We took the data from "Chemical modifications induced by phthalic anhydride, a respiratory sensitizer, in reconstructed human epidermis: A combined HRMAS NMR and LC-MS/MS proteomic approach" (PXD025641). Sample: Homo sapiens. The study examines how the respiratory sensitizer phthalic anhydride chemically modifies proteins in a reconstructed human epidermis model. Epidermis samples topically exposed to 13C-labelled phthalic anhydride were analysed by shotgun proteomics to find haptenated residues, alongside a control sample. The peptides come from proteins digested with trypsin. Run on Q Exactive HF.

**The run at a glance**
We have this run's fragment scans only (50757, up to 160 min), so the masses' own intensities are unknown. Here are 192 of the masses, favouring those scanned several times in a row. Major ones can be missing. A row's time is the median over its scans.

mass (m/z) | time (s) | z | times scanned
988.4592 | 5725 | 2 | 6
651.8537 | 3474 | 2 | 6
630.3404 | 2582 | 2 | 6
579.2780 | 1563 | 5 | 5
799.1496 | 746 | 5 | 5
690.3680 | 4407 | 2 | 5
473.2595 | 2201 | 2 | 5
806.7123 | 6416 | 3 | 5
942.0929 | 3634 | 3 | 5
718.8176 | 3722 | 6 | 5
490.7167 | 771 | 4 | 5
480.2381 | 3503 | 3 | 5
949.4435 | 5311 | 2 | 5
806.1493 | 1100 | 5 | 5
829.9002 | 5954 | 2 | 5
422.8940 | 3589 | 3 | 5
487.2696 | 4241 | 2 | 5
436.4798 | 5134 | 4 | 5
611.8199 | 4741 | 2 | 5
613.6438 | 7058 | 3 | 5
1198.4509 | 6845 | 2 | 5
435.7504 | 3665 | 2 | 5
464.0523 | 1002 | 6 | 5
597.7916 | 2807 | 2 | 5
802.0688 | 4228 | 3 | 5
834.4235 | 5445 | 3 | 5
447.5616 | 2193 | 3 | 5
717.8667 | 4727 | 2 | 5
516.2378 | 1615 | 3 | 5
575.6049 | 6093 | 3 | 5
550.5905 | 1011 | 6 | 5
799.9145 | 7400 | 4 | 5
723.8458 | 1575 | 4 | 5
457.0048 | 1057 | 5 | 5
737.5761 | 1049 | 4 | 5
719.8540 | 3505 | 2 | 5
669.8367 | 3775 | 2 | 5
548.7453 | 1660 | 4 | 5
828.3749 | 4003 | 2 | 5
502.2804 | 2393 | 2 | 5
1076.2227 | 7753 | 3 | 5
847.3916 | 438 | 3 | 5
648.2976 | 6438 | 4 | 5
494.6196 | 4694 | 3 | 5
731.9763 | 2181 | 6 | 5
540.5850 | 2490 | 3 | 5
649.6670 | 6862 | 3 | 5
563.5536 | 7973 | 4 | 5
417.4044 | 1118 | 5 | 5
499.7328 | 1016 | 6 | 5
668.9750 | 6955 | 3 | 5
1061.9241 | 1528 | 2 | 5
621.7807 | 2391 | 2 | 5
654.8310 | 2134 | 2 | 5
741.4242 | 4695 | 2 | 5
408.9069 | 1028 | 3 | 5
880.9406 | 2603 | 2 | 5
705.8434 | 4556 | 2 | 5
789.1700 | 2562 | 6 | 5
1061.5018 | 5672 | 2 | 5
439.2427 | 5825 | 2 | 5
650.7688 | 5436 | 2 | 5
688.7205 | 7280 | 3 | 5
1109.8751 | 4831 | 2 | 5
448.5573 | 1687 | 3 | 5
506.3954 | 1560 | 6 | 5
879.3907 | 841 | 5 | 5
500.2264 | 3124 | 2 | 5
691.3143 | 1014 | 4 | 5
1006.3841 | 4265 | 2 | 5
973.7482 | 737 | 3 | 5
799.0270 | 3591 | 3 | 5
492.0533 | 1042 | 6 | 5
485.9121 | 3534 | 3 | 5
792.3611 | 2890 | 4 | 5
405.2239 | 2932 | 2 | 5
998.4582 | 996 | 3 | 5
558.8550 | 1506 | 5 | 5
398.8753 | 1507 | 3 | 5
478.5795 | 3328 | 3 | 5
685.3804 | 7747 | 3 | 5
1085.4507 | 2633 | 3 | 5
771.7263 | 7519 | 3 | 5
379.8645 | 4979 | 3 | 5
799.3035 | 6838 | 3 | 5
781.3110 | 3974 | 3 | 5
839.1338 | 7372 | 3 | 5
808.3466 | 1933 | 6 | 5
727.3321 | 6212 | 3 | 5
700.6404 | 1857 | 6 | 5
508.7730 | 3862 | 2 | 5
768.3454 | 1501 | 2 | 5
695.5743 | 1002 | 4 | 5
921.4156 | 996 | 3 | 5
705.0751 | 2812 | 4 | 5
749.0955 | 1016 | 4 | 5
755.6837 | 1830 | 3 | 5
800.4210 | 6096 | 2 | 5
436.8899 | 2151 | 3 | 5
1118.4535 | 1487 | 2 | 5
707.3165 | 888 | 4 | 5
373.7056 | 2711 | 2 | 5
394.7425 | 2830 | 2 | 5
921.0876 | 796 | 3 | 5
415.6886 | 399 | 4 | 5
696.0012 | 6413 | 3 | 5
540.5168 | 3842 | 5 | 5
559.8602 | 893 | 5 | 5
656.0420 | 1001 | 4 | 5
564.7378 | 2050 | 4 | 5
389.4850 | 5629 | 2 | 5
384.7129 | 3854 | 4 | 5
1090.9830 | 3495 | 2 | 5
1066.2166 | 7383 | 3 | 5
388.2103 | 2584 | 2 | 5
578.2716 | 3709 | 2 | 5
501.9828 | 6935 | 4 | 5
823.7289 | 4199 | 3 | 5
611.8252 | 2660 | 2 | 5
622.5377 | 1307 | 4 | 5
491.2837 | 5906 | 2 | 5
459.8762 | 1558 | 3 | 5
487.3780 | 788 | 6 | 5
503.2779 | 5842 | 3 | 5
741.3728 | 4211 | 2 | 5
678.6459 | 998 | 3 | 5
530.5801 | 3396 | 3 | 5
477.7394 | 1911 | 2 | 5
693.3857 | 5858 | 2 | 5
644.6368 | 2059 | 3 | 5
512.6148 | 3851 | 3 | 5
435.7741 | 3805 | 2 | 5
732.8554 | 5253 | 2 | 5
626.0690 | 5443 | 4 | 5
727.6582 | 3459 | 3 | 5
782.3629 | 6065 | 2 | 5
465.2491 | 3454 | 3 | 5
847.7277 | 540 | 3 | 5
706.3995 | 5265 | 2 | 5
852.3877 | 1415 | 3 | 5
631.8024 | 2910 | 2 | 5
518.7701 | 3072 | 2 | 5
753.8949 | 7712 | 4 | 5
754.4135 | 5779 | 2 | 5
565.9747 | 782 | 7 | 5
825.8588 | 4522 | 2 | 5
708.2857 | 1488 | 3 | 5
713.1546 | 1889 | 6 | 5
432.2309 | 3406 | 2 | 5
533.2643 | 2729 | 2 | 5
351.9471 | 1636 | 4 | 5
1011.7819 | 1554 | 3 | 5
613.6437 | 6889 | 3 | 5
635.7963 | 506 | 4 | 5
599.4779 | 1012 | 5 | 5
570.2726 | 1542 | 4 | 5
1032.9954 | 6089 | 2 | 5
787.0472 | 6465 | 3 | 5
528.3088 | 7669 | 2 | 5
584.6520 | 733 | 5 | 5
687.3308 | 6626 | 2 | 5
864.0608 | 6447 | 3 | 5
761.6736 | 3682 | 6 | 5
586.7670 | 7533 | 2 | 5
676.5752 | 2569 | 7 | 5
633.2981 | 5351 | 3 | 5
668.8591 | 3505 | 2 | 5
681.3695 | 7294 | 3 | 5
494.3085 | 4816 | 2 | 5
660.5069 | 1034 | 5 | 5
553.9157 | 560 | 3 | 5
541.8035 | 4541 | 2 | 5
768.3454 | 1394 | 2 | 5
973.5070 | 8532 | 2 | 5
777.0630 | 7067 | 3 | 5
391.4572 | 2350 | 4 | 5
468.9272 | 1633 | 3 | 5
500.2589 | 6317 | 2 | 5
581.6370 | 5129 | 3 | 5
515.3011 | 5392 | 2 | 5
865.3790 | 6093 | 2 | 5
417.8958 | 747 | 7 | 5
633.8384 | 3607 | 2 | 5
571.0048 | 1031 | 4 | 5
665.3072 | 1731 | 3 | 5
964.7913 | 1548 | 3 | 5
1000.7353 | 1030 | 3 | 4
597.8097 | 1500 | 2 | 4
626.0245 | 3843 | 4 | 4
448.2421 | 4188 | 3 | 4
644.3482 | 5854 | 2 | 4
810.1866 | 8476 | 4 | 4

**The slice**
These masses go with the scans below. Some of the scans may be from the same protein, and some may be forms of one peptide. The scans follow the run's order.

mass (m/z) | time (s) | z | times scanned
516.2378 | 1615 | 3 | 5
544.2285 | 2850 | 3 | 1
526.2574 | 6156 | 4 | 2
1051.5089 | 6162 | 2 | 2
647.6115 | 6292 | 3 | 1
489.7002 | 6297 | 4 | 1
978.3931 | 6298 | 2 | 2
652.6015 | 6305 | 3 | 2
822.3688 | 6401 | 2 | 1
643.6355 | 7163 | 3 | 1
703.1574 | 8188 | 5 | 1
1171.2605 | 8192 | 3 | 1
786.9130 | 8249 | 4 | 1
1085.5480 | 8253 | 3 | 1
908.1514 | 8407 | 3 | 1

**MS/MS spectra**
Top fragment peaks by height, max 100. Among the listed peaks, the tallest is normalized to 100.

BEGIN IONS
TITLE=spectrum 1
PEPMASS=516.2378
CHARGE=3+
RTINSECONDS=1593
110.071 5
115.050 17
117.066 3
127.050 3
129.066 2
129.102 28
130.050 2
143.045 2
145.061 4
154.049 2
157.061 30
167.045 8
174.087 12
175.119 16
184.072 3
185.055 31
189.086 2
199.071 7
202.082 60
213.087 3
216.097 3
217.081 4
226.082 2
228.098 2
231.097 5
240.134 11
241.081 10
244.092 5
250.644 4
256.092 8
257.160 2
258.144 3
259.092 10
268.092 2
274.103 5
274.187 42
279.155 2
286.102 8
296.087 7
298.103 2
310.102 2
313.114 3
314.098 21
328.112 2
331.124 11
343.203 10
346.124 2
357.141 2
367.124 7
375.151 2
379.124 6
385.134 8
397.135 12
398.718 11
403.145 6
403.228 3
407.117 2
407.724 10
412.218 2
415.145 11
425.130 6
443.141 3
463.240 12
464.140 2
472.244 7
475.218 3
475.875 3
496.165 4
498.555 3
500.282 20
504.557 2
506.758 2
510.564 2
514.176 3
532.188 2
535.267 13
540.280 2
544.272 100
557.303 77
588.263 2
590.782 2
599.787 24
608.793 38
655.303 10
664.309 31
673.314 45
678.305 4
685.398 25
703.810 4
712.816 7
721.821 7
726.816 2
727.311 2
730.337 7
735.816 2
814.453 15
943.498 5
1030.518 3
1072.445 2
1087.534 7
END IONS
Best candidate: SNEEGSEEKGPEVR
Posterior probability: 99%
Protein: 14-3-3 protein sigma (SFN, P31947)
Interpreted peaks:
117.07,internal GS-CO
127.05,internal GS-H2O
145.06,internal GS
174.09,a2
175.12,y1
184.07,b2-H2O
185.06,b2-NH3
189.09,internal SE-CO
199.07,internal SE-H2O
202.08,b2
216.10,internal NE-CO
217.08,internal SE
226.08,internal NE-H2O
231.10,internal EE-CO
240.13,internal EK-H2O
241.08,internal EE-H2O
244.09,internal NE
250.64,y4²⁺
256.09,internal EGS-H2O
257.16,y2-NH3
258.14,internal EK
259.09,internal EE
274.10,internal EGS
274.19,y2
279.16,y5²⁺
313.11,b3-H2O
314.10,b3-NH3
328.11,internal SEE-H2O
331.12,b3
343.20,y6²⁺
346.12,internal SEE
398.72,y7-H2O²⁺
403.15,internal EEGS
403.23,y3
407.72,y7²⁺
412.22,internal EKGP
443.14,b4-NH3
463.24,y8-H2O²⁺
472.24,y8²⁺
500.28,y4
506.76,y9-H2O²⁺
510.56,p-NH3³⁺
535.27,y10-H2O²⁺
540.28,y5-NH3
544.27,y10²⁺
557.30,y5
599.79,y11-H2O²⁺
608.79,y11²⁺
664.31,y12-H2O²⁺
673.31,y12²⁺
685.40,y6
721.82,y13-NH3²⁺
730.34,y13²⁺
1030.52,y9
1087.53,y10

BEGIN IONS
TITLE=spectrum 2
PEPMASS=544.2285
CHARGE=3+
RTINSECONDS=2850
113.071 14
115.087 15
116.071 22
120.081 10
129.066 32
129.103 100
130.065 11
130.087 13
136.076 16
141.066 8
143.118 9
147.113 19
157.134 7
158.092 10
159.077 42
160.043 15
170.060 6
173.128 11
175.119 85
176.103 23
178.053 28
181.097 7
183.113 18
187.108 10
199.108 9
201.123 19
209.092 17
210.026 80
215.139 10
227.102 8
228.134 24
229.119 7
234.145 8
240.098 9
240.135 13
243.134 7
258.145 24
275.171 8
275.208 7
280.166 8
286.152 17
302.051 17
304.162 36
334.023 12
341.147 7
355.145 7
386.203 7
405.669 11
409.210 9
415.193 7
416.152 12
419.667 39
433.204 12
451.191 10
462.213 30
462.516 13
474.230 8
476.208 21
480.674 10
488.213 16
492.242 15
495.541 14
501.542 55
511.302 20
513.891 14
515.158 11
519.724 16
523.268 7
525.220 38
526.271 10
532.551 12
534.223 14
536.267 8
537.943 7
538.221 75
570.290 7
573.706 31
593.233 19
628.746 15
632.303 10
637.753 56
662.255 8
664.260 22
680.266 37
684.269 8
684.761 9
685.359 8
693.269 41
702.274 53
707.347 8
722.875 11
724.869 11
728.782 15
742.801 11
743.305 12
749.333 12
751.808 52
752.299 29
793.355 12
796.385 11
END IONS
Best candidate: GAVEKGEELSC[Carbamidomethyl]EER and a calcium ion in place of two protons (+37.947 Da), position not fixed by the fragments
Posterior probability: 90%
Protein: 14-3-3 protein sigma (SFN, P31947)
Interpreted peaks:
129.07,b2
158.09,y1-NH3
173.13,internal LS-CO
175.12,y1
183.11,internal LS-H2O
201.12,internal LS
228.13,b3
229.12,internal VE
240.14,internal EK-H2O
258.15,internal EK
286.15,y2-H2O
304.16,y2
415.19,y3-H2O
419.67,b8²⁺
433.20,y3
476.21,b9²⁺
480.67,y7²⁺
501.54,y12³⁺
519.72,b10²⁺
525.22,y13³⁺
538.22,p-H2O³⁺
573.71,y9²⁺
593.23,y4
628.75,y10-H2O²⁺
637.75,y10²⁺
662.26,y5-H2O
664.26,b12²⁺
680.27,y5
693.27,y11-H2O²⁺
702.27,y11²⁺
728.78,b13²⁺
742.80,y12-H2O²⁺
743.31,y12-H2O²⁺ iso1
751.81,y12²⁺
793.36,y6

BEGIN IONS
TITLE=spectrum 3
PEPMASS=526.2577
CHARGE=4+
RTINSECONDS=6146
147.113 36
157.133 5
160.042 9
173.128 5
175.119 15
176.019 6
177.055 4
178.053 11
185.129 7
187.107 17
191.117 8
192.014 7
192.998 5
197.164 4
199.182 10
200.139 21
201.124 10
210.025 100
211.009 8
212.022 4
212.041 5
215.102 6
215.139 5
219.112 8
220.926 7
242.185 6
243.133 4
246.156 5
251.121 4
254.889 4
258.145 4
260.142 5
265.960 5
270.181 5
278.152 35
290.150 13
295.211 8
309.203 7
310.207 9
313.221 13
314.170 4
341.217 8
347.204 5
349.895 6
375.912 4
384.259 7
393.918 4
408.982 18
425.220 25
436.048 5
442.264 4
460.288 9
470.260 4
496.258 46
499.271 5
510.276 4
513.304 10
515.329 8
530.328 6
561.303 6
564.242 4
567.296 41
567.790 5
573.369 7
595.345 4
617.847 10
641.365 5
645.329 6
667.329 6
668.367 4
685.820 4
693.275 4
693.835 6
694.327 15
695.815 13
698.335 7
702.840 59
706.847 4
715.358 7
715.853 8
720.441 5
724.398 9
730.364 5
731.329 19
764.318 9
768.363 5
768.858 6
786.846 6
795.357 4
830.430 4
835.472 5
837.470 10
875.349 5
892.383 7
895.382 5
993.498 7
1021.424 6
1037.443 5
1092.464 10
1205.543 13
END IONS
Best candidate: AKLAEQAERYEDMAAFMK
Posterior probability: 99%
Protein: 14-3-3 protein sigma (SFN, P31947)
Interpreted peaks:
147.11,y1
200.14,b2
260.14,y2-H2O
278.15,y2
290.15,internal AAF
295.21,b3-H2O
313.22,b3
314.17,internal LAE
384.26,b4
425.22,y3
442.26,internal KLAE
496.26,y4
499.27,b9²⁺
513.30,b5
564.24,internal RYED
567.30,y5
641.37,b6
645.33,b11²⁺
693.84,b12-H2O²⁺
694.33,b12-NH3²⁺
695.82,y11²⁺
698.34,y6
702.84,b12²⁺
731.33,y12²⁺
768.36,b13²⁺
768.86,b13²⁺ iso1
786.85,y13-NH3²⁺
795.36,y13²⁺

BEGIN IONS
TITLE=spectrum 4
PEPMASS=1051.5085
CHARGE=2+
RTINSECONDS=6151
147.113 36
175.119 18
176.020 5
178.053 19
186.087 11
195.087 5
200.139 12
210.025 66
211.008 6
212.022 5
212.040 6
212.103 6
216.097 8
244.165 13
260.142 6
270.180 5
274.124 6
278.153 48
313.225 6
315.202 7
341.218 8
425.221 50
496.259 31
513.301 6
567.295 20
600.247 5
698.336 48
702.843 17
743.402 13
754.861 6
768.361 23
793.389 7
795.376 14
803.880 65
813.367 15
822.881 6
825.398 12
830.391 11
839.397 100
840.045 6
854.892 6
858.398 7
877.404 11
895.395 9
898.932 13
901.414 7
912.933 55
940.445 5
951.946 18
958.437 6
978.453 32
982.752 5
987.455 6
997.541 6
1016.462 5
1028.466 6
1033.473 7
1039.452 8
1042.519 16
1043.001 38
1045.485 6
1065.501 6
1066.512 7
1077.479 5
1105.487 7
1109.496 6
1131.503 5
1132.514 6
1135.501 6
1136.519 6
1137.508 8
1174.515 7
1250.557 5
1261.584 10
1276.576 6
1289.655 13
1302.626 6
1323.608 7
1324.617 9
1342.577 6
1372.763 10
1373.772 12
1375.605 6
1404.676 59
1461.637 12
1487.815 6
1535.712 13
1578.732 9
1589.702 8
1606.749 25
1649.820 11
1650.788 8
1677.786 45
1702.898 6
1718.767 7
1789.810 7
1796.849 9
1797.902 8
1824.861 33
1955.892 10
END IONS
Same neutral mass as scan 3, at another charge and at about the same time. The peaks in common include that scan's b12²⁺, b13²⁺, y1, y2, y3, y4, y5 and y6.
Best candidate: AKLAEQAERYEDMAAFMK
Posterior probability: 99%
Protein: 14-3-3 protein sigma (SFN, P31947)
Interpreted peaks:
147.11,y1
200.14,b2
260.14,y2-H2O
274.12,internal MAA
278.15,y2
313.23,b3
425.22,y3
496.26,y4
513.30,b5
567.30,y5
698.34,y6
702.84,b12²⁺
768.36,b13²⁺
795.38,b14-NH3²⁺
803.88,b14²⁺
813.37,y7
830.39,b15-H2O²⁺
839.40,b15²⁺
895.40,y15²⁺
912.93,b16²⁺
951.95,y16²⁺
978.45,b17²⁺
997.54,b9
1043.00,p-NH3²⁺
1261.58,y10
1289.66,b11
1404.68,b12
1461.64,y12
1535.71,b13
1589.70,y13
1606.75,b14
1677.79,b15
1718.77,y14
1824.86,b16
1955.89,b17

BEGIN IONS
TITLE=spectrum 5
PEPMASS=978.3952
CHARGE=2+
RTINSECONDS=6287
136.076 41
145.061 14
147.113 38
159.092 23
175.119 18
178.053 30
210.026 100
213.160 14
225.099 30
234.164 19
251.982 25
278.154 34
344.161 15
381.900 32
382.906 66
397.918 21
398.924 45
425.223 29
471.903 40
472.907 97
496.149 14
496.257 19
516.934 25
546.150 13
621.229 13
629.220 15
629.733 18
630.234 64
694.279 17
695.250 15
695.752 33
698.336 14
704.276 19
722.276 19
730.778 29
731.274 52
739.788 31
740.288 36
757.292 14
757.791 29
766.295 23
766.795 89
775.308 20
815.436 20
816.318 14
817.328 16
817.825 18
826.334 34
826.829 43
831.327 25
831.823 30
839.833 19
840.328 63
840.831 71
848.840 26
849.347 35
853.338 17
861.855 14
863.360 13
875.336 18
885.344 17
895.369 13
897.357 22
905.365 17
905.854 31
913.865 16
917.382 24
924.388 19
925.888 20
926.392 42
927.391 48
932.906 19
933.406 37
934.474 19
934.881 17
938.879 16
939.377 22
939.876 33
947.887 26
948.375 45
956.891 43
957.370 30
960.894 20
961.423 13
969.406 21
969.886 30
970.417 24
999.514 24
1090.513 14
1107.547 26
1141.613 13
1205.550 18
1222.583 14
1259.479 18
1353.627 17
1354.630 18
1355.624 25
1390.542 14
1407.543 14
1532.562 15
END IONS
Relative to scan 3, the neutral mass is about 146.23 Da lighter. Shared peaks include that scan's y1, y2, y3, y4 and y6. Shifted by that mass, divided by the ion's charge: scan 3's b12²⁺ to 629.73 (b10²⁺ here), b13²⁺ to 695.25 (b11²⁺ here).
Best candidate: LAEQAERYEDMAAFMK, carrying an iron(III) ion in place of three protons (+52.911 Da) at an undetermined site
Posterior probability: 65%
Protein: 14-3-3 protein sigma (SFN, P31947), if the peptide is right
Interpreted peaks:
136.08,immonium Y
147.11,y1
278.15,y2
425.22,y3
496.26,y4
621.23,b10-NH3²⁺
629.73,b10²⁺
695.25,b11²⁺
698.34,y6
722.28,y11²⁺
730.78,b12²⁺
757.29,b13-H2O²⁺
757.79,y12²⁺
766.30,b13²⁺
839.83,b14²⁺
969.41,p-H2O²⁺
969.89,p-NH3²⁺
1090.51,b9

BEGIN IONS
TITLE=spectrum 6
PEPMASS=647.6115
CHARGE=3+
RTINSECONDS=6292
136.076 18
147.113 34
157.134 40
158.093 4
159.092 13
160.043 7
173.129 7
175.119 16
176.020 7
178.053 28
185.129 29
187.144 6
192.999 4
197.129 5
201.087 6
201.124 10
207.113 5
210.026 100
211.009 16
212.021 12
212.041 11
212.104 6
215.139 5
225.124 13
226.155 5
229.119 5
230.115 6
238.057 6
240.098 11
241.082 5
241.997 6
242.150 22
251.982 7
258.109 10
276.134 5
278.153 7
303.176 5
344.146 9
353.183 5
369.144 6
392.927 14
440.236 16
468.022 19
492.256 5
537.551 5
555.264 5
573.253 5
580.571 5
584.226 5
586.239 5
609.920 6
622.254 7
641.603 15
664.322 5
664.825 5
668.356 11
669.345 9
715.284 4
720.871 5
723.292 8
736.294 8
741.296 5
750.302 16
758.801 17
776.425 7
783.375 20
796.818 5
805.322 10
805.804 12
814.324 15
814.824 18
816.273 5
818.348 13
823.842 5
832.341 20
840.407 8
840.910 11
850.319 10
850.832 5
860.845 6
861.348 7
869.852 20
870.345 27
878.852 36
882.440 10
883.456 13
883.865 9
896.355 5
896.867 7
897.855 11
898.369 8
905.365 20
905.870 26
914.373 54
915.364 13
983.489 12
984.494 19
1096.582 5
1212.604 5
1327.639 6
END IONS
Relative to scan 3, the neutral mass is about 161.19 Da lighter. The peaks in common include scan 3's y1 and y2. Moved by the same mass, divided by the ion's charge: scan 3's b12²⁺ to 622.25 (b10²⁺ here).
Best candidate: LAEQAERYEDMAAFMK plus a calcium ion in place of two protons (+37.947 Da), site not determined
Posterior probability: 90%
Protein: 14-3-3 protein sigma (SFN, P31947)
Interpreted peaks:
136.08,immonium Y
147.11,y1
157.13,a2
185.13,b2
278.15,y2
586.24,y14³⁺
609.92,y15³⁺
622.25,b10²⁺
641.60,p-H2O³⁺
723.29,b12²⁺
741.30,y12-H2O²⁺
750.30,y12²⁺
758.80,b13²⁺
805.32,y13-H2O²⁺
814.32,y13²⁺
814.82,y13²⁺ iso1
818.35,b7-H2O
832.34,b14²⁺
869.85,y14-H2O²⁺
870.35,y14-NH3²⁺
878.85,y14²⁺
897.86,b15²⁺
905.37,y15-H2O²⁺
905.87,y15-H2O²⁺ iso1
914.37,y15²⁺

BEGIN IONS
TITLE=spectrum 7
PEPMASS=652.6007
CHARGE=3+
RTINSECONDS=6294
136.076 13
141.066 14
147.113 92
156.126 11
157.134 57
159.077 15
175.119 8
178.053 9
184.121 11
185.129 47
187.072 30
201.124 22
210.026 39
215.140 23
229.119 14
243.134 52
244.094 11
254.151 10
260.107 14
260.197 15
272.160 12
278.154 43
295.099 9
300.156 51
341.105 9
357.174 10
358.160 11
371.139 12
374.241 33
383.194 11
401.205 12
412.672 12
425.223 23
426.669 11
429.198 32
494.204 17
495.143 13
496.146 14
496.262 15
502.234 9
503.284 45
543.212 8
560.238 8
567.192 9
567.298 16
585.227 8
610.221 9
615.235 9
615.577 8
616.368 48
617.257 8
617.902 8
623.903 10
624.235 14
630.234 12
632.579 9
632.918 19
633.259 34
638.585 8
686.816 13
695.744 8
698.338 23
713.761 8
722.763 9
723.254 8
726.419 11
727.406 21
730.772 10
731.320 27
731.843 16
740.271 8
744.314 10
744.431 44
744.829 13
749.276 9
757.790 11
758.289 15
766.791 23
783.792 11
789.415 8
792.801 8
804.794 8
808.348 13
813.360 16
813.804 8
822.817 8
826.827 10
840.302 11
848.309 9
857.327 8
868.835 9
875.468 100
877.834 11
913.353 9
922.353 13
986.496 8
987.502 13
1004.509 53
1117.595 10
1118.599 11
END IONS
Against scan 6, this peptide measures about 14.97 Da heavier. Shared peaks include that scan's b2, y1 and y2. Shifted by that mass, divided by the ion's charge: scan 6's b12²⁺ to 730.77.
Best candidate: LAEQAERYEDMAAFMK with an iron(III) ion in place of three protons (+52.911 Da); the site is not settled
Posterior probability: 90%
Protein: 14-3-3 protein sigma (SFN, P31947)
Interpreted peaks:
136.08,immonium Y
147.11,y1
157.13,a2
185.13,b2
278.15,y2
425.22,y3
495.14,b4
496.26,y4
567.30,y5
698.34,y6
730.77,b12²⁺
813.36,y7

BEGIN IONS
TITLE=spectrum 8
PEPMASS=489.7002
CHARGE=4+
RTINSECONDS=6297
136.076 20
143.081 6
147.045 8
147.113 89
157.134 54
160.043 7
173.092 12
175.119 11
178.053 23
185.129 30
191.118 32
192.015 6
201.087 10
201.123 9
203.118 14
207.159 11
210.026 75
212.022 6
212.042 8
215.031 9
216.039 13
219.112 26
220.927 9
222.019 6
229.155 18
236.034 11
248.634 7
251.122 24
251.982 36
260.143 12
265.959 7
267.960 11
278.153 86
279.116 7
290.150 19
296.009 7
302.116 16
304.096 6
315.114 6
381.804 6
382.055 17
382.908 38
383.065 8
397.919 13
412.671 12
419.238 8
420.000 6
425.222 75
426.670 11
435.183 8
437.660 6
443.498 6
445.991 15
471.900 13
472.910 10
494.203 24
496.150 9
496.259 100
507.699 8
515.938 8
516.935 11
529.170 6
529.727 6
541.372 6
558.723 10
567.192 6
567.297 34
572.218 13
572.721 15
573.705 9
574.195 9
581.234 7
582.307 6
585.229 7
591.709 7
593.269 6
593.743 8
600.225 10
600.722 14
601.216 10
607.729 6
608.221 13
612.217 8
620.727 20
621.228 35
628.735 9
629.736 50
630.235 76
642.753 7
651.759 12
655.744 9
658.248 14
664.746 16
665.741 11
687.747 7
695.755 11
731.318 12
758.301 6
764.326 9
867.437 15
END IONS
Same neutral mass as scan 7, in a different charge state and at about the same time. Recurring here: scan 7's b2, y1, y2, y3, y4 and y5.
Best candidate: LAEQAERYEDMAAFMK with an iron(III) ion in place of three protons (+52.911 Da); the site is not settled
Posterior probability: 90%
Protein: 14-3-3 protein sigma (SFN, P31947)
Interpreted peaks:
136.08,immonium Y
147.11,y1
157.13,a2
185.13,b2
248.63,y4²⁺
260.14,y2-H2O
278.15,y2
290.15,internal AAF
382.06,internal AE[Cation:Fe]Q
425.22,y3
496.26,y4
507.70,b8²⁺
567.30,y5
572.22,b9²⁺
572.72,b9²⁺ iso1
620.73,b10-H2O²⁺
629.74,b10²⁺
630.24,b10²⁺ iso1

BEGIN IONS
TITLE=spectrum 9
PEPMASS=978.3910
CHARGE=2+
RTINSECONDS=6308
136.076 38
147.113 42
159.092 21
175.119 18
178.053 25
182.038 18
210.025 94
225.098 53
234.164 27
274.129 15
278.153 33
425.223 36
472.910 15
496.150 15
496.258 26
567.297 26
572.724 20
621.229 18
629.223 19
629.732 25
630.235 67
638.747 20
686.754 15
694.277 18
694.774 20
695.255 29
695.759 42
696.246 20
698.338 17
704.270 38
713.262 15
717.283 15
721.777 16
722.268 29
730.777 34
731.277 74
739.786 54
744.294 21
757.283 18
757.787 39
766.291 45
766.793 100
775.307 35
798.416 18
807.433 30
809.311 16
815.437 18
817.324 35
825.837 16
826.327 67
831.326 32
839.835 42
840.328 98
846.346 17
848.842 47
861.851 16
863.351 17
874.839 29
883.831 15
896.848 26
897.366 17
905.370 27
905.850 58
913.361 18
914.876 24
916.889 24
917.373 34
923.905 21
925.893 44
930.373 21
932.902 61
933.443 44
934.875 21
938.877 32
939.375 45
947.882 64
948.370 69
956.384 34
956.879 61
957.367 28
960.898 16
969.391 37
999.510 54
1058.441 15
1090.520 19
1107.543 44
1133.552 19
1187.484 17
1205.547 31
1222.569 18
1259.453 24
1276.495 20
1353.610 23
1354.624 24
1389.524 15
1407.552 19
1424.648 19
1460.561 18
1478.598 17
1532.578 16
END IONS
The same neutral mass as scan 8, at another charge and at about the same time. A modification may sit on another residue here, which would move the fragments between the two sites. Shared peaks include scan 8's b10²⁺, y1, y2, y3, y4 and y5.
Best candidate: LAEQAERYEDMAAFMK with an iron(III) ion in place of three protons (+52.911 Da) (unlocalised)
Posterior probability: 90%
Protein: 14-3-3 protein sigma (SFN, P31947)
Interpreted peaks:
136.08,immonium Y
147.11,y1
278.15,y2
425.22,y3
496.26,y4
567.30,y5
629.73,b10²⁺
695.26,b11²⁺
695.76,b11²⁺ iso1
698.34,y6
713.26,y11-H2O²⁺
722.27,y11²⁺
730.78,b12²⁺
757.28,b13-H2O²⁺
757.79,y12²⁺
766.29,b13²⁺
798.42,b7
969.39,p-H2O²⁺
1090.52,b9

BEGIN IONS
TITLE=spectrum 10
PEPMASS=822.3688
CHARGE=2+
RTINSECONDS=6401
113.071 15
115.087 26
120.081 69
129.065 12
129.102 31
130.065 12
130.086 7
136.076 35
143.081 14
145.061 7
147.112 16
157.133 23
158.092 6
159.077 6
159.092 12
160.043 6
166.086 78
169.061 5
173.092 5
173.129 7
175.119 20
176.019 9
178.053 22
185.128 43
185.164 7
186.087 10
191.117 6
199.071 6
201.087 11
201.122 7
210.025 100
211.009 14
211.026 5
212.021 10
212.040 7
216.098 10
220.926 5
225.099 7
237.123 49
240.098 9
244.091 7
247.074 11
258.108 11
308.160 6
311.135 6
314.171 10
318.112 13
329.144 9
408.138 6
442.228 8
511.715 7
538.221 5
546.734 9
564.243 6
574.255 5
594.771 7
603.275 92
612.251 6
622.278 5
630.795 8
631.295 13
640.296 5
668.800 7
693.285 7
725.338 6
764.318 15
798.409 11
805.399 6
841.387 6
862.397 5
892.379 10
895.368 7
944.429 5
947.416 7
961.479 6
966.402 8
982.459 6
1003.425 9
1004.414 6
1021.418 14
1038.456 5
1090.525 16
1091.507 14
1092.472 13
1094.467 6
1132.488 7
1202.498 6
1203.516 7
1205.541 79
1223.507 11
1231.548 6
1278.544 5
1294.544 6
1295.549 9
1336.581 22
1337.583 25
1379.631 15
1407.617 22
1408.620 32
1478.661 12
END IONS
Best candidate: LAEQAERYEDMAAF
Posterior probability: 99%
Protein: 14-3-3 protein sigma (SFN, P31947)
Interpreted peaks:
115.09,internal AA-CO
120.08,immonium F
136.08,immonium Y
143.08,internal AA
157.13,a2
166.09,y1
173.09,internal AE-CO
185.13,b2
201.09,internal AE
237.12,y2
240.10,internal EQ-H2O
247.07,internal DM
258.11,internal EQ
308.16,y3
311.14,internal AEQ-H2O
314.17,b3
318.11,internal DMA
329.14,internal AEQ
408.14,internal YED
442.23,b4
564.24,internal RYED
603.28,b10²⁺
668.80,b11²⁺
798.41,b7
961.48,b8
1090.53,b9
1205.54,b10
1336.58,b11
1337.58,b11 iso1
1379.63,a12
1407.62,b12
1408.62,b12 iso1
1478.66,b13

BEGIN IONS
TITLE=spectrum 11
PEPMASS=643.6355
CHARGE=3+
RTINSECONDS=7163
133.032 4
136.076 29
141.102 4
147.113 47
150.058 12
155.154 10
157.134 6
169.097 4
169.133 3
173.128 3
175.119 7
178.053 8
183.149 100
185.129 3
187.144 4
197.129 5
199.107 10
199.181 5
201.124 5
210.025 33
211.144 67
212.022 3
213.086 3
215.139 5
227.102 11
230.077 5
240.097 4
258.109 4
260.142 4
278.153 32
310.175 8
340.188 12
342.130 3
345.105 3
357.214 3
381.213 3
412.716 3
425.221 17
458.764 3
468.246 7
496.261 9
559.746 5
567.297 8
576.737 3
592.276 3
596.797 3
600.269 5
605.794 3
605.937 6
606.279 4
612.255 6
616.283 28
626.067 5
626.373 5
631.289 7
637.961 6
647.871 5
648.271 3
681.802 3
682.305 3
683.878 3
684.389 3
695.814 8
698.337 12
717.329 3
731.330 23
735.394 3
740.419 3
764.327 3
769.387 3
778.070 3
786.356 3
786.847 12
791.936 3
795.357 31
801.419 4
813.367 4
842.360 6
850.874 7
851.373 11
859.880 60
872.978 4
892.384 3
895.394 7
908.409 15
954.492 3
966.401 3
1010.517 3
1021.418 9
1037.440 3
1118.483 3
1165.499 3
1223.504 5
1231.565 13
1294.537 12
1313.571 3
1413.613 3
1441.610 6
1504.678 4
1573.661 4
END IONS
Relative to scan 6, this peptide measures about 11.93 Da lighter. Recurring here: that scan's y1 and y2. Shifted by that mass, divided by the ion's charge: scan 6's b10²⁺ to 616.28, b12²⁺ to 717.33.
Best candidate: [Delta:H(2)C(2)]-LAEQAERYEDMAAFMK
Posterior probability: 75%
Protein: 14-3-3 protein sigma (SFN, P31947), if the peptide is right
Interpreted peaks:
136.08,immonium Y
147.11,y1
183.15,a2
211.14,b2
240.10,internal EQ-H2O
258.11,internal EQ
260.14,y2-H2O
278.15,y2
340.19,b3
412.72,b7²⁺
425.22,y3
468.25,b4
496.26,y4
567.30,y5
616.28,b10²⁺
631.29,y10²⁺
637.96,p-NH3³⁺
681.80,b11²⁺
682.31,b11²⁺ iso1
695.81,y11²⁺
698.34,y6
717.33,b12²⁺
731.33,y12²⁺
786.36,y13-H2O²⁺
786.85,y13-NH3²⁺
795.36,y13²⁺
813.37,y7
850.87,y14-H2O²⁺
851.37,y14-NH3²⁺
859.88,y14²⁺
895.39,y15²⁺
1231.57,b10
1504.68,b13

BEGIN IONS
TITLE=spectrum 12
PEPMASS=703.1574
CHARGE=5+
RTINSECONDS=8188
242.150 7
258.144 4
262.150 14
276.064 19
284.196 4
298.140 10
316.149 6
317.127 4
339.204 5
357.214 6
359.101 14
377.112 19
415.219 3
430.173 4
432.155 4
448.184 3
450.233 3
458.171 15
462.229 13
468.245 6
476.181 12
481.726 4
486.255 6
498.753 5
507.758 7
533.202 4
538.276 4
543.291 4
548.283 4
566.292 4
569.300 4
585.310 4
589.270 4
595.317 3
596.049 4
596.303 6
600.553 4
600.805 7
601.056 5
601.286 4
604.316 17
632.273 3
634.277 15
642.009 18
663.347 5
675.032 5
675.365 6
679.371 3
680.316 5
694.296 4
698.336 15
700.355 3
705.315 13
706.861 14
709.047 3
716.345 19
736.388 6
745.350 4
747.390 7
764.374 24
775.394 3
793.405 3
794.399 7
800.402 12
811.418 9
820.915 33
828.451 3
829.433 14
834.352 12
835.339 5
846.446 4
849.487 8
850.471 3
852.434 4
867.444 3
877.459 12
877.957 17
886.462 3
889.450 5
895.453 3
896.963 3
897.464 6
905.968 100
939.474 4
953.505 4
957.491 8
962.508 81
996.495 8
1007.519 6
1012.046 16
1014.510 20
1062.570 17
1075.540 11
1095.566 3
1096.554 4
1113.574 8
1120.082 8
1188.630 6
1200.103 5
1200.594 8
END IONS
Best candidate: EKVETELQGVC[Carbamidomethyl]DTVLGLLDSHLIKEAGDAESR
Posterior probability: 99%
Protein: 14-3-3 protein sigma (SFN, P31947)
Interpreted peaks:
242.15,internal LQ
258.14,b2
262.15,y2
276.06,internal C[Carbamidomethyl]D
284.20,internal LGL
298.14,internal DTV-H2O
316.15,internal DTV
317.13,internal GVC[Carbamidomethyl]
339.20,b3-H2O
357.21,b3
359.10,internal C[Carbamidomethyl]DT-H2O
377.11,internal C[Carbamidomethyl]DT
415.22,b7²⁺
432.16,internal GVC[Carbamidomethyl]D
462.23,y4
468.25,b4-H2O
476.18,internal VC[Carbamidomethyl]DT
481.73,y9²⁺
486.26,b4
498.75,b9-H2O²⁺
507.76,b9²⁺
538.28,y10²⁺
548.28,b10-H2O²⁺
569.30,b5-H2O
585.31,y16³⁺
604.32,y17³⁺
634.28,y6
642.01,y18³⁺
663.35,y12²⁺
675.03,y19³⁺
675.37,y19³⁺ iso1
698.34,b6-H2O
705.32,y7
706.86,y13²⁺
716.35,b6
745.35,b13²⁺
764.37,y14²⁺
775.39,b21³⁺
800.40,y22³⁺
811.42,b7-H2O
820.92,y15²⁺
829.43,b7
834.35,y8
852.43,y24³⁺
877.46,y16²⁺
877.96,y16²⁺ iso1
896.96,y17-H2O²⁺
897.46,y17-NH3²⁺
905.97,y17²⁺
939.47,b8-H2O
953.51,y18-H2O²⁺
957.49,b8
962.51,y18²⁺
996.50,b9-H2O
1012.05,y19²⁺
1014.51,b9
1062.57,y20²⁺
1075.54,y10
1095.57,b10-H2O
1096.55,b10-NH3
1113.57,b10
1120.08,y21²⁺
1188.63,y11
1200.10,y22²⁺
1200.59,y22²⁺ iso1

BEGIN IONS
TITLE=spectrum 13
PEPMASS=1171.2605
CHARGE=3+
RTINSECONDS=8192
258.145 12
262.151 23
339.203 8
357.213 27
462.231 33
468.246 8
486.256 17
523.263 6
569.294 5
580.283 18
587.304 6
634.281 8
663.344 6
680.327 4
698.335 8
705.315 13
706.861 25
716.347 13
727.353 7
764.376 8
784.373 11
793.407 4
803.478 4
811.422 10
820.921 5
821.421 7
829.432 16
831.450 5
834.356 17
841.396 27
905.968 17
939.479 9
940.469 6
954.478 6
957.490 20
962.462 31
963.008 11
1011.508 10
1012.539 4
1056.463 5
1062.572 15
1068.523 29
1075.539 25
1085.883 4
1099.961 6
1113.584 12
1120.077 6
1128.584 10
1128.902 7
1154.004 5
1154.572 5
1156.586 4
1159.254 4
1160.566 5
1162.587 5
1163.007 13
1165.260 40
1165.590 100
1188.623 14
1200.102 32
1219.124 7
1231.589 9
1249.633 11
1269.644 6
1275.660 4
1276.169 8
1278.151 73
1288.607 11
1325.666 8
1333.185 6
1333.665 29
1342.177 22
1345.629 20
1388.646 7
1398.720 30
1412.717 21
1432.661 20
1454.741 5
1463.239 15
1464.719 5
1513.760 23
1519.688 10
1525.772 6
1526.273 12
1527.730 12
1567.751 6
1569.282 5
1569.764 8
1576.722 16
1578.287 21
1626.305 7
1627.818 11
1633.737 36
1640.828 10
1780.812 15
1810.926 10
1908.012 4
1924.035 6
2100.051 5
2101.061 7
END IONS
The same neutral mass as scan 12, in a different charge state and at about the same time. Recurring here: that scan's y12²⁺, y13²⁺, y14²⁺, y15²⁺, y17²⁺, y20²⁺, y21²⁺ and y22²⁺.
Best candidate: EKVETELQGVC[Carbamidomethyl]DTVLGLLDSHLIKEAGDAESR
Posterior probability: 99%
Protein: 14-3-3 protein sigma (SFN, P31947)
Interpreted peaks:
258.15,b2
262.15,y2
339.20,b3-H2O
357.21,b3
462.23,y4
468.25,b4-H2O
486.26,b4
569.29,b5-H2O
587.30,b5
634.28,y6
663.34,y12²⁺
698.34,b6-H2O
705.32,y7
706.86,y13²⁺
716.35,b6
764.38,y14²⁺
811.42,b7-H2O
820.92,y15²⁺
821.42,y15²⁺ iso1
829.43,b7
834.36,y8
905.97,y17²⁺
939.48,b8-H2O
940.47,b8-NH3
957.49,b8
962.46,y9
1062.57,y20²⁺
1075.54,y10
1113.58,b10
1120.08,y21²⁺
1162.59,b21²⁺
1165.26,p-H2O³⁺
1165.59,p-NH3³⁺
1188.62,y11
1200.10,y22²⁺
1219.12,b22²⁺
1249.63,y23²⁺
1269.64,y24-NH3²⁺
1275.66,b23²⁺
1276.17,b23²⁺ iso1
1278.15,y24²⁺
1325.67,y12
1333.67,y25-NH3²⁺
1342.18,y25²⁺
1388.65,b12
1398.72,y26²⁺
1412.72,y13
1454.74,y27-NH3²⁺
1463.24,y27²⁺
1513.76,y28²⁺
1525.77,b28²⁺
1526.27,b28²⁺ iso1
1527.73,y14
1569.28,y29-H2O²⁺
1569.76,y29-NH3²⁺
1578.29,y29²⁺
1627.82,y30²⁺
1640.83,y15
1810.93,y17
1924.04,y18
2100.05,b19
2101.06,b19 iso1

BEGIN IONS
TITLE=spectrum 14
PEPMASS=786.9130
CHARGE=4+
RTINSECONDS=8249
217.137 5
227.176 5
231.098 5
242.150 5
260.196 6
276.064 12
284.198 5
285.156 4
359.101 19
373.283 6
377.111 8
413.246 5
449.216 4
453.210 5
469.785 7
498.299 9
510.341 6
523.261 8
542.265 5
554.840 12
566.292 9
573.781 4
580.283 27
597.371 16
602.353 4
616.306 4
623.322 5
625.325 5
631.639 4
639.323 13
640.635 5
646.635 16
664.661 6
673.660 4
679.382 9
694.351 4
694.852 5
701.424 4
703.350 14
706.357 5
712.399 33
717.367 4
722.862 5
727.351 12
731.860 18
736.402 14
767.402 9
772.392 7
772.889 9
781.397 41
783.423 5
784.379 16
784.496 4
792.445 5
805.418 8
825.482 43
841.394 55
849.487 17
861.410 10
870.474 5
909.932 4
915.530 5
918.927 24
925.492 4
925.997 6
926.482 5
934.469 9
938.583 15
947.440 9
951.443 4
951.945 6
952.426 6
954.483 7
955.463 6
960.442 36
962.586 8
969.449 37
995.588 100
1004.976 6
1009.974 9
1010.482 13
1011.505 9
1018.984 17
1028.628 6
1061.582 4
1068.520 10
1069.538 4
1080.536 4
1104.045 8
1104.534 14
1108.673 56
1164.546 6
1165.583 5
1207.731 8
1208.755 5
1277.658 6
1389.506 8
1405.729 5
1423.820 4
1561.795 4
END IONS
Best candidate: EYREKVETELQGVC[Carbamidomethyl]DTVLGLLDSHLIK
Posterior probability: 99%
Protein: 14-3-3 protein sigma (SFN, P31947)
Interpreted peaks:
227.18,internal LL
231.10,internal ET
242.15,internal LQ
260.20,y2
276.06,internal C[Carbamidomethyl]D
284.20,internal LGL
285.16,internal QGV
359.10,internal C[Carbamidomethyl]DT-H2O
373.28,y3
377.11,internal C[Carbamidomethyl]DT
413.25,y7²⁺
449.22,b3
453.21,internal LDSH
469.79,y8²⁺
498.30,y9²⁺
510.34,y4
554.84,y10²⁺
573.78,b9-H2O²⁺
597.37,y5
639.32,b10²⁺
646.64,b16³⁺
694.35,b11-H2O²⁺
694.85,b11-H2O²⁺ iso1
703.35,b11²⁺
706.36,b5
712.40,y6
722.86,b12-H2O²⁺
731.86,b12²⁺
772.39,b13-H2O²⁺
772.89,b13-NH3²⁺
781.40,b13²⁺
783.42,y14-H2O²⁺
805.42,b6
825.48,y7
861.41,b14²⁺
870.47,y16²⁺
909.93,b15-H2O²⁺
918.93,b15²⁺
925.49,y17-H2O²⁺
926.00,y17-NH3²⁺
934.47,b7
938.58,y8
960.44,b16-H2O²⁺
969.45,b16²⁺
995.59,y9
1009.97,b17-H2O²⁺
1010.48,b17-NH3²⁺
1018.98,b17²⁺
1104.05,b19²⁺
1108.67,y10
1164.55,b9
1207.73,y11
1277.66,b10
1423.82,y13
1561.80,b13

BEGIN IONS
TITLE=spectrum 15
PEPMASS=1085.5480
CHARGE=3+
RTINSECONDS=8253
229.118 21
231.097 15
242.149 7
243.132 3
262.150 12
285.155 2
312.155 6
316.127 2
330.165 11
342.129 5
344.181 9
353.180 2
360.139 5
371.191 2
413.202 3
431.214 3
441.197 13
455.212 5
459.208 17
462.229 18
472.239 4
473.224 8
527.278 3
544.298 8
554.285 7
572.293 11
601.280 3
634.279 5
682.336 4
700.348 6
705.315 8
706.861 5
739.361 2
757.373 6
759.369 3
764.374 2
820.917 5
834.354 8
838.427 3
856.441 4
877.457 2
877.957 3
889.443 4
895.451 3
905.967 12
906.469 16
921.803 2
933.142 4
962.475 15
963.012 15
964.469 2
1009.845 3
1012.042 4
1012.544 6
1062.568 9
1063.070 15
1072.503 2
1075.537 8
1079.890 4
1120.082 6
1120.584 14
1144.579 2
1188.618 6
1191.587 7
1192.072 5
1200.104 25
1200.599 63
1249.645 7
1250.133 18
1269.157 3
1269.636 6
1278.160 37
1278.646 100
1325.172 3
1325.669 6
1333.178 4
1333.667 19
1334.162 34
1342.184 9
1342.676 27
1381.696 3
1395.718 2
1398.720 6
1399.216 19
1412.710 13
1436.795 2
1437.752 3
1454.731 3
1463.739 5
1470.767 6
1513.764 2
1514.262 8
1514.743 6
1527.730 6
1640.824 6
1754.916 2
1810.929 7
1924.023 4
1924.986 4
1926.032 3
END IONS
Against scan 12, the neutral mass is about 257.13 Da lighter. Shared peaks include scan 12's y14²⁺, y15²⁺, y16²⁺, y17²⁺, y19²⁺, y20²⁺, y21²⁺ and y22²⁺. Moved by the same mass: scan 12's b6 to 459.21 (b4 here), b7 to 572.29 (b5 here), b8 to 700.35 (b6 here), b9 to 757.37 (b7 here), b10 to 856.44 (b8 here).
Best candidate: VETELQGVC[Carbamidomethyl]DTVLGLLDSHLIKEAGDAESR
Posterior probability: 99%
Protein: 14-3-3 protein sigma (SFN, P31947)
Interpreted peaks:
229.12,b2
231.10,internal ET
242.15,internal LQ
243.13,internal EL
262.15,y2
285.16,internal QGV
312.16,b3-H2O
330.17,b3
342.13,internal ETE-H2O
344.18,internal TEL
353.18,internal ELQ-H2O
360.14,internal ETE
371.19,internal ELQ
431.21,a4
441.20,b4-H2O
459.21,b4
462.23,y4
472.24,internal TELQ
473.22,internal ETEL
544.30,a5
554.29,b5-H2O
572.29,b5
634.28,y6
682.34,b6-H2O
700.35,b6
705.32,y7
706.86,y13²⁺
739.36,b7-H2O
757.37,b7
764.37,y14²⁺
820.92,y15²⁺
834.35,y8
838.43,b8-H2O
856.44,b8
877.46,y16²⁺
877.96,y16²⁺ iso1
905.97,y17²⁺
906.47,y17²⁺ iso1
1012.04,y19²⁺
1012.54,y19²⁺ iso1
1062.57,y20²⁺
1063.07,y20²⁺ iso1
1075.54,y10
1120.08,y21²⁺
1120.58,y21²⁺ iso1
1188.62,y11
1191.59,y22-NH3²⁺
1200.10,y22²⁺
1200.60,y22²⁺ iso1
1249.65,y23²⁺
1269.64,y24-NH3²⁺
1325.67,y12
1333.18,y25-H2O²⁺
1333.67,y25-NH3²⁺
1334.16,y25-NH3²⁺ iso1
1342.18,y25²⁺
1342.68,y25²⁺ iso1
1398.72,y26²⁺
1412.71,y13
1454.73,y27-NH3²⁺
1513.76,y28²⁺
1514.26,y28²⁺ iso1
1527.73,y14
1640.82,y15
1810.93,y17
1924.02,y18

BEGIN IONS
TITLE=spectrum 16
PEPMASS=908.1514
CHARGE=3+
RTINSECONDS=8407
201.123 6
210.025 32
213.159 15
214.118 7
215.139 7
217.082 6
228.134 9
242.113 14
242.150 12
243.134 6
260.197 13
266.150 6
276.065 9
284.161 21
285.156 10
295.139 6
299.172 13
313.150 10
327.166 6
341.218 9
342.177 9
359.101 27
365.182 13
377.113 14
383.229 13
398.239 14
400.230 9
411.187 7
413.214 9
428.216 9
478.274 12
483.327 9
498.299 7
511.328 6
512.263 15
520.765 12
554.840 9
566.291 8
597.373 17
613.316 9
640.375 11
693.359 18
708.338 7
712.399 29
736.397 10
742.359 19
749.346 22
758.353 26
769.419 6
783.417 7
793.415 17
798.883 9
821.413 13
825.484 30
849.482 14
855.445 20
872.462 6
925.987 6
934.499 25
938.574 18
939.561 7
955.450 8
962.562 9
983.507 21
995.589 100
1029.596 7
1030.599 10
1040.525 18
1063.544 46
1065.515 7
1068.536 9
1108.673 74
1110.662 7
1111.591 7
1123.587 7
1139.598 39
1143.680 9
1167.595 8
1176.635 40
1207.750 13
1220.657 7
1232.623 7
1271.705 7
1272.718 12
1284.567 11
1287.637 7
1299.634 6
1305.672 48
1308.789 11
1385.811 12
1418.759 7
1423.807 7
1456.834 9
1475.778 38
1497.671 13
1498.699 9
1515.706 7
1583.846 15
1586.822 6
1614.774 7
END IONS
Compared with scan 14, this peptide measures about 422.19 Da lighter. Shared peaks include scan 14's y7, y8, y9, y9²⁺, y10, y10²⁺, y11 and y13. Shifted by that mass, divided by the ion's charge: that scan's b5 to 284.16 (b2 here), b6 to 383.23 (b3 here), b9 to 742.36 (b6 here), b12²⁺ to 520.77 (b9²⁺ here), b13 to 1139.60 (b10 here).
Best candidate: [Delta:H(2)C(2)]-EKVETELQGVC[Carbamidomethyl]DTVLGLLDSHLIK
Posterior probability: 90%
Protein: 14-3-3 protein sigma (SFN, P31947)
Interpreted peaks:
201.12,internal TV
213.16,internal VL
215.14,internal EL-CO
217.08,internal DT
242.15,internal LQ
243.13,internal EL
260.20,y2
266.15,b2-H2O
276.07,internal C[Carbamidomethyl]D
284.16,b2
285.16,internal QGV
299.17,internal LQG
359.10,internal C[Carbamidomethyl]DT-H2O
377.11,internal C[Carbamidomethyl]DT
383.23,b3
398.24,internal LQGV
428.22,internal ELQG
498.30,y9²⁺
520.77,b9²⁺
554.84,y10²⁺
597.37,y5
613.32,b5
712.40,y6
742.36,b6
749.35,b13-H2O²⁺
758.35,b13²⁺
783.42,y14-H2O²⁺
798.88,b14-H2O²⁺
825.48,y7
855.45,b7
925.99,y17-NH3²⁺
934.50,y17²⁺
938.57,y8
983.51,b8
995.59,y9
1040.53,b9
1063.54,b19²⁺
1108.67,y10
1139.60,b10
1207.75,y11
1299.63,b11
1308.79,y12
1423.81,y13
1497.67,b13-H2O
1515.71,b13
1583.85,y14
1614.77,b14

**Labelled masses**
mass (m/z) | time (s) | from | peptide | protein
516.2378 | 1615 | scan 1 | SNEEGSEEKGPEVR | SFN
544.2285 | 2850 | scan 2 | GAVEKGEELSC[Carbamidomethyl]EER, carrying a calcium ion in place of two protons (+37.947 Da) at an undetermined site | SFN
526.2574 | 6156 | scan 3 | AKLAEQAERYEDMAAFMK | SFN
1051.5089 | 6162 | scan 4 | AKLAEQAERYEDMAAFMK | SFN
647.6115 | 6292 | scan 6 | LAEQAERYEDMAAFMK, carrying a calcium ion in place of two protons (+37.947 Da) at an undetermined site | SFN
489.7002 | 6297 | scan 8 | LAEQAERYEDMAAFMK + an iron(III) ion in place of three protons (+52.911 Da) (site open) | SFN
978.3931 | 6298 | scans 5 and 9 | LAEQAERYEDMAAFMK with an iron(III) ion in place of three protons (+52.911 Da); the site is not settled | SFN
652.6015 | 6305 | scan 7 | LAEQAERYEDMAAFMK + an iron(III) ion in place of three protons (+52.911 Da) (site open) | SFN
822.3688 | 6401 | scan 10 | LAEQAERYEDMAAF | SFN
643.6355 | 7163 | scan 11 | [Delta:H(2)C(2)]-LAEQAERYEDMAAFMK (uncertain) | SFN, if the peptide is right
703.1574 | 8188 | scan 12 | EKVETELQGVC[Carbamidomethyl]DTVLGLLDSHLIKEAGDAESR | SFN
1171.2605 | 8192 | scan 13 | EKVETELQGVC[Carbamidomethyl]DTVLGLLDSHLIKEAGDAESR | SFN
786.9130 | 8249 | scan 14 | EYREKVETELQGVC[Carbamidomethyl]DTVLGLLDSHLIK | SFN
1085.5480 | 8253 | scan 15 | VETELQGVC[Carbamidomethyl]DTVLGLLDSHLIKEAGDAESR | SFN
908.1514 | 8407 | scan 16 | [Delta:H(2)C(2)]-EKVETELQGVC[Carbamidomethyl]DTVLGLLDSHLIK | SFN

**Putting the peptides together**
- Scans 1, 2, 3, 4, 6, 7, 8, 9, 10, 12, 13, 14, 15 and 16: 9 peptides of 14-3-3 protein sigma (SFN, P31947). These scans cover residues 10-41 and 69-117 of its 248 residues. Scans 5 and 11 may belong here too.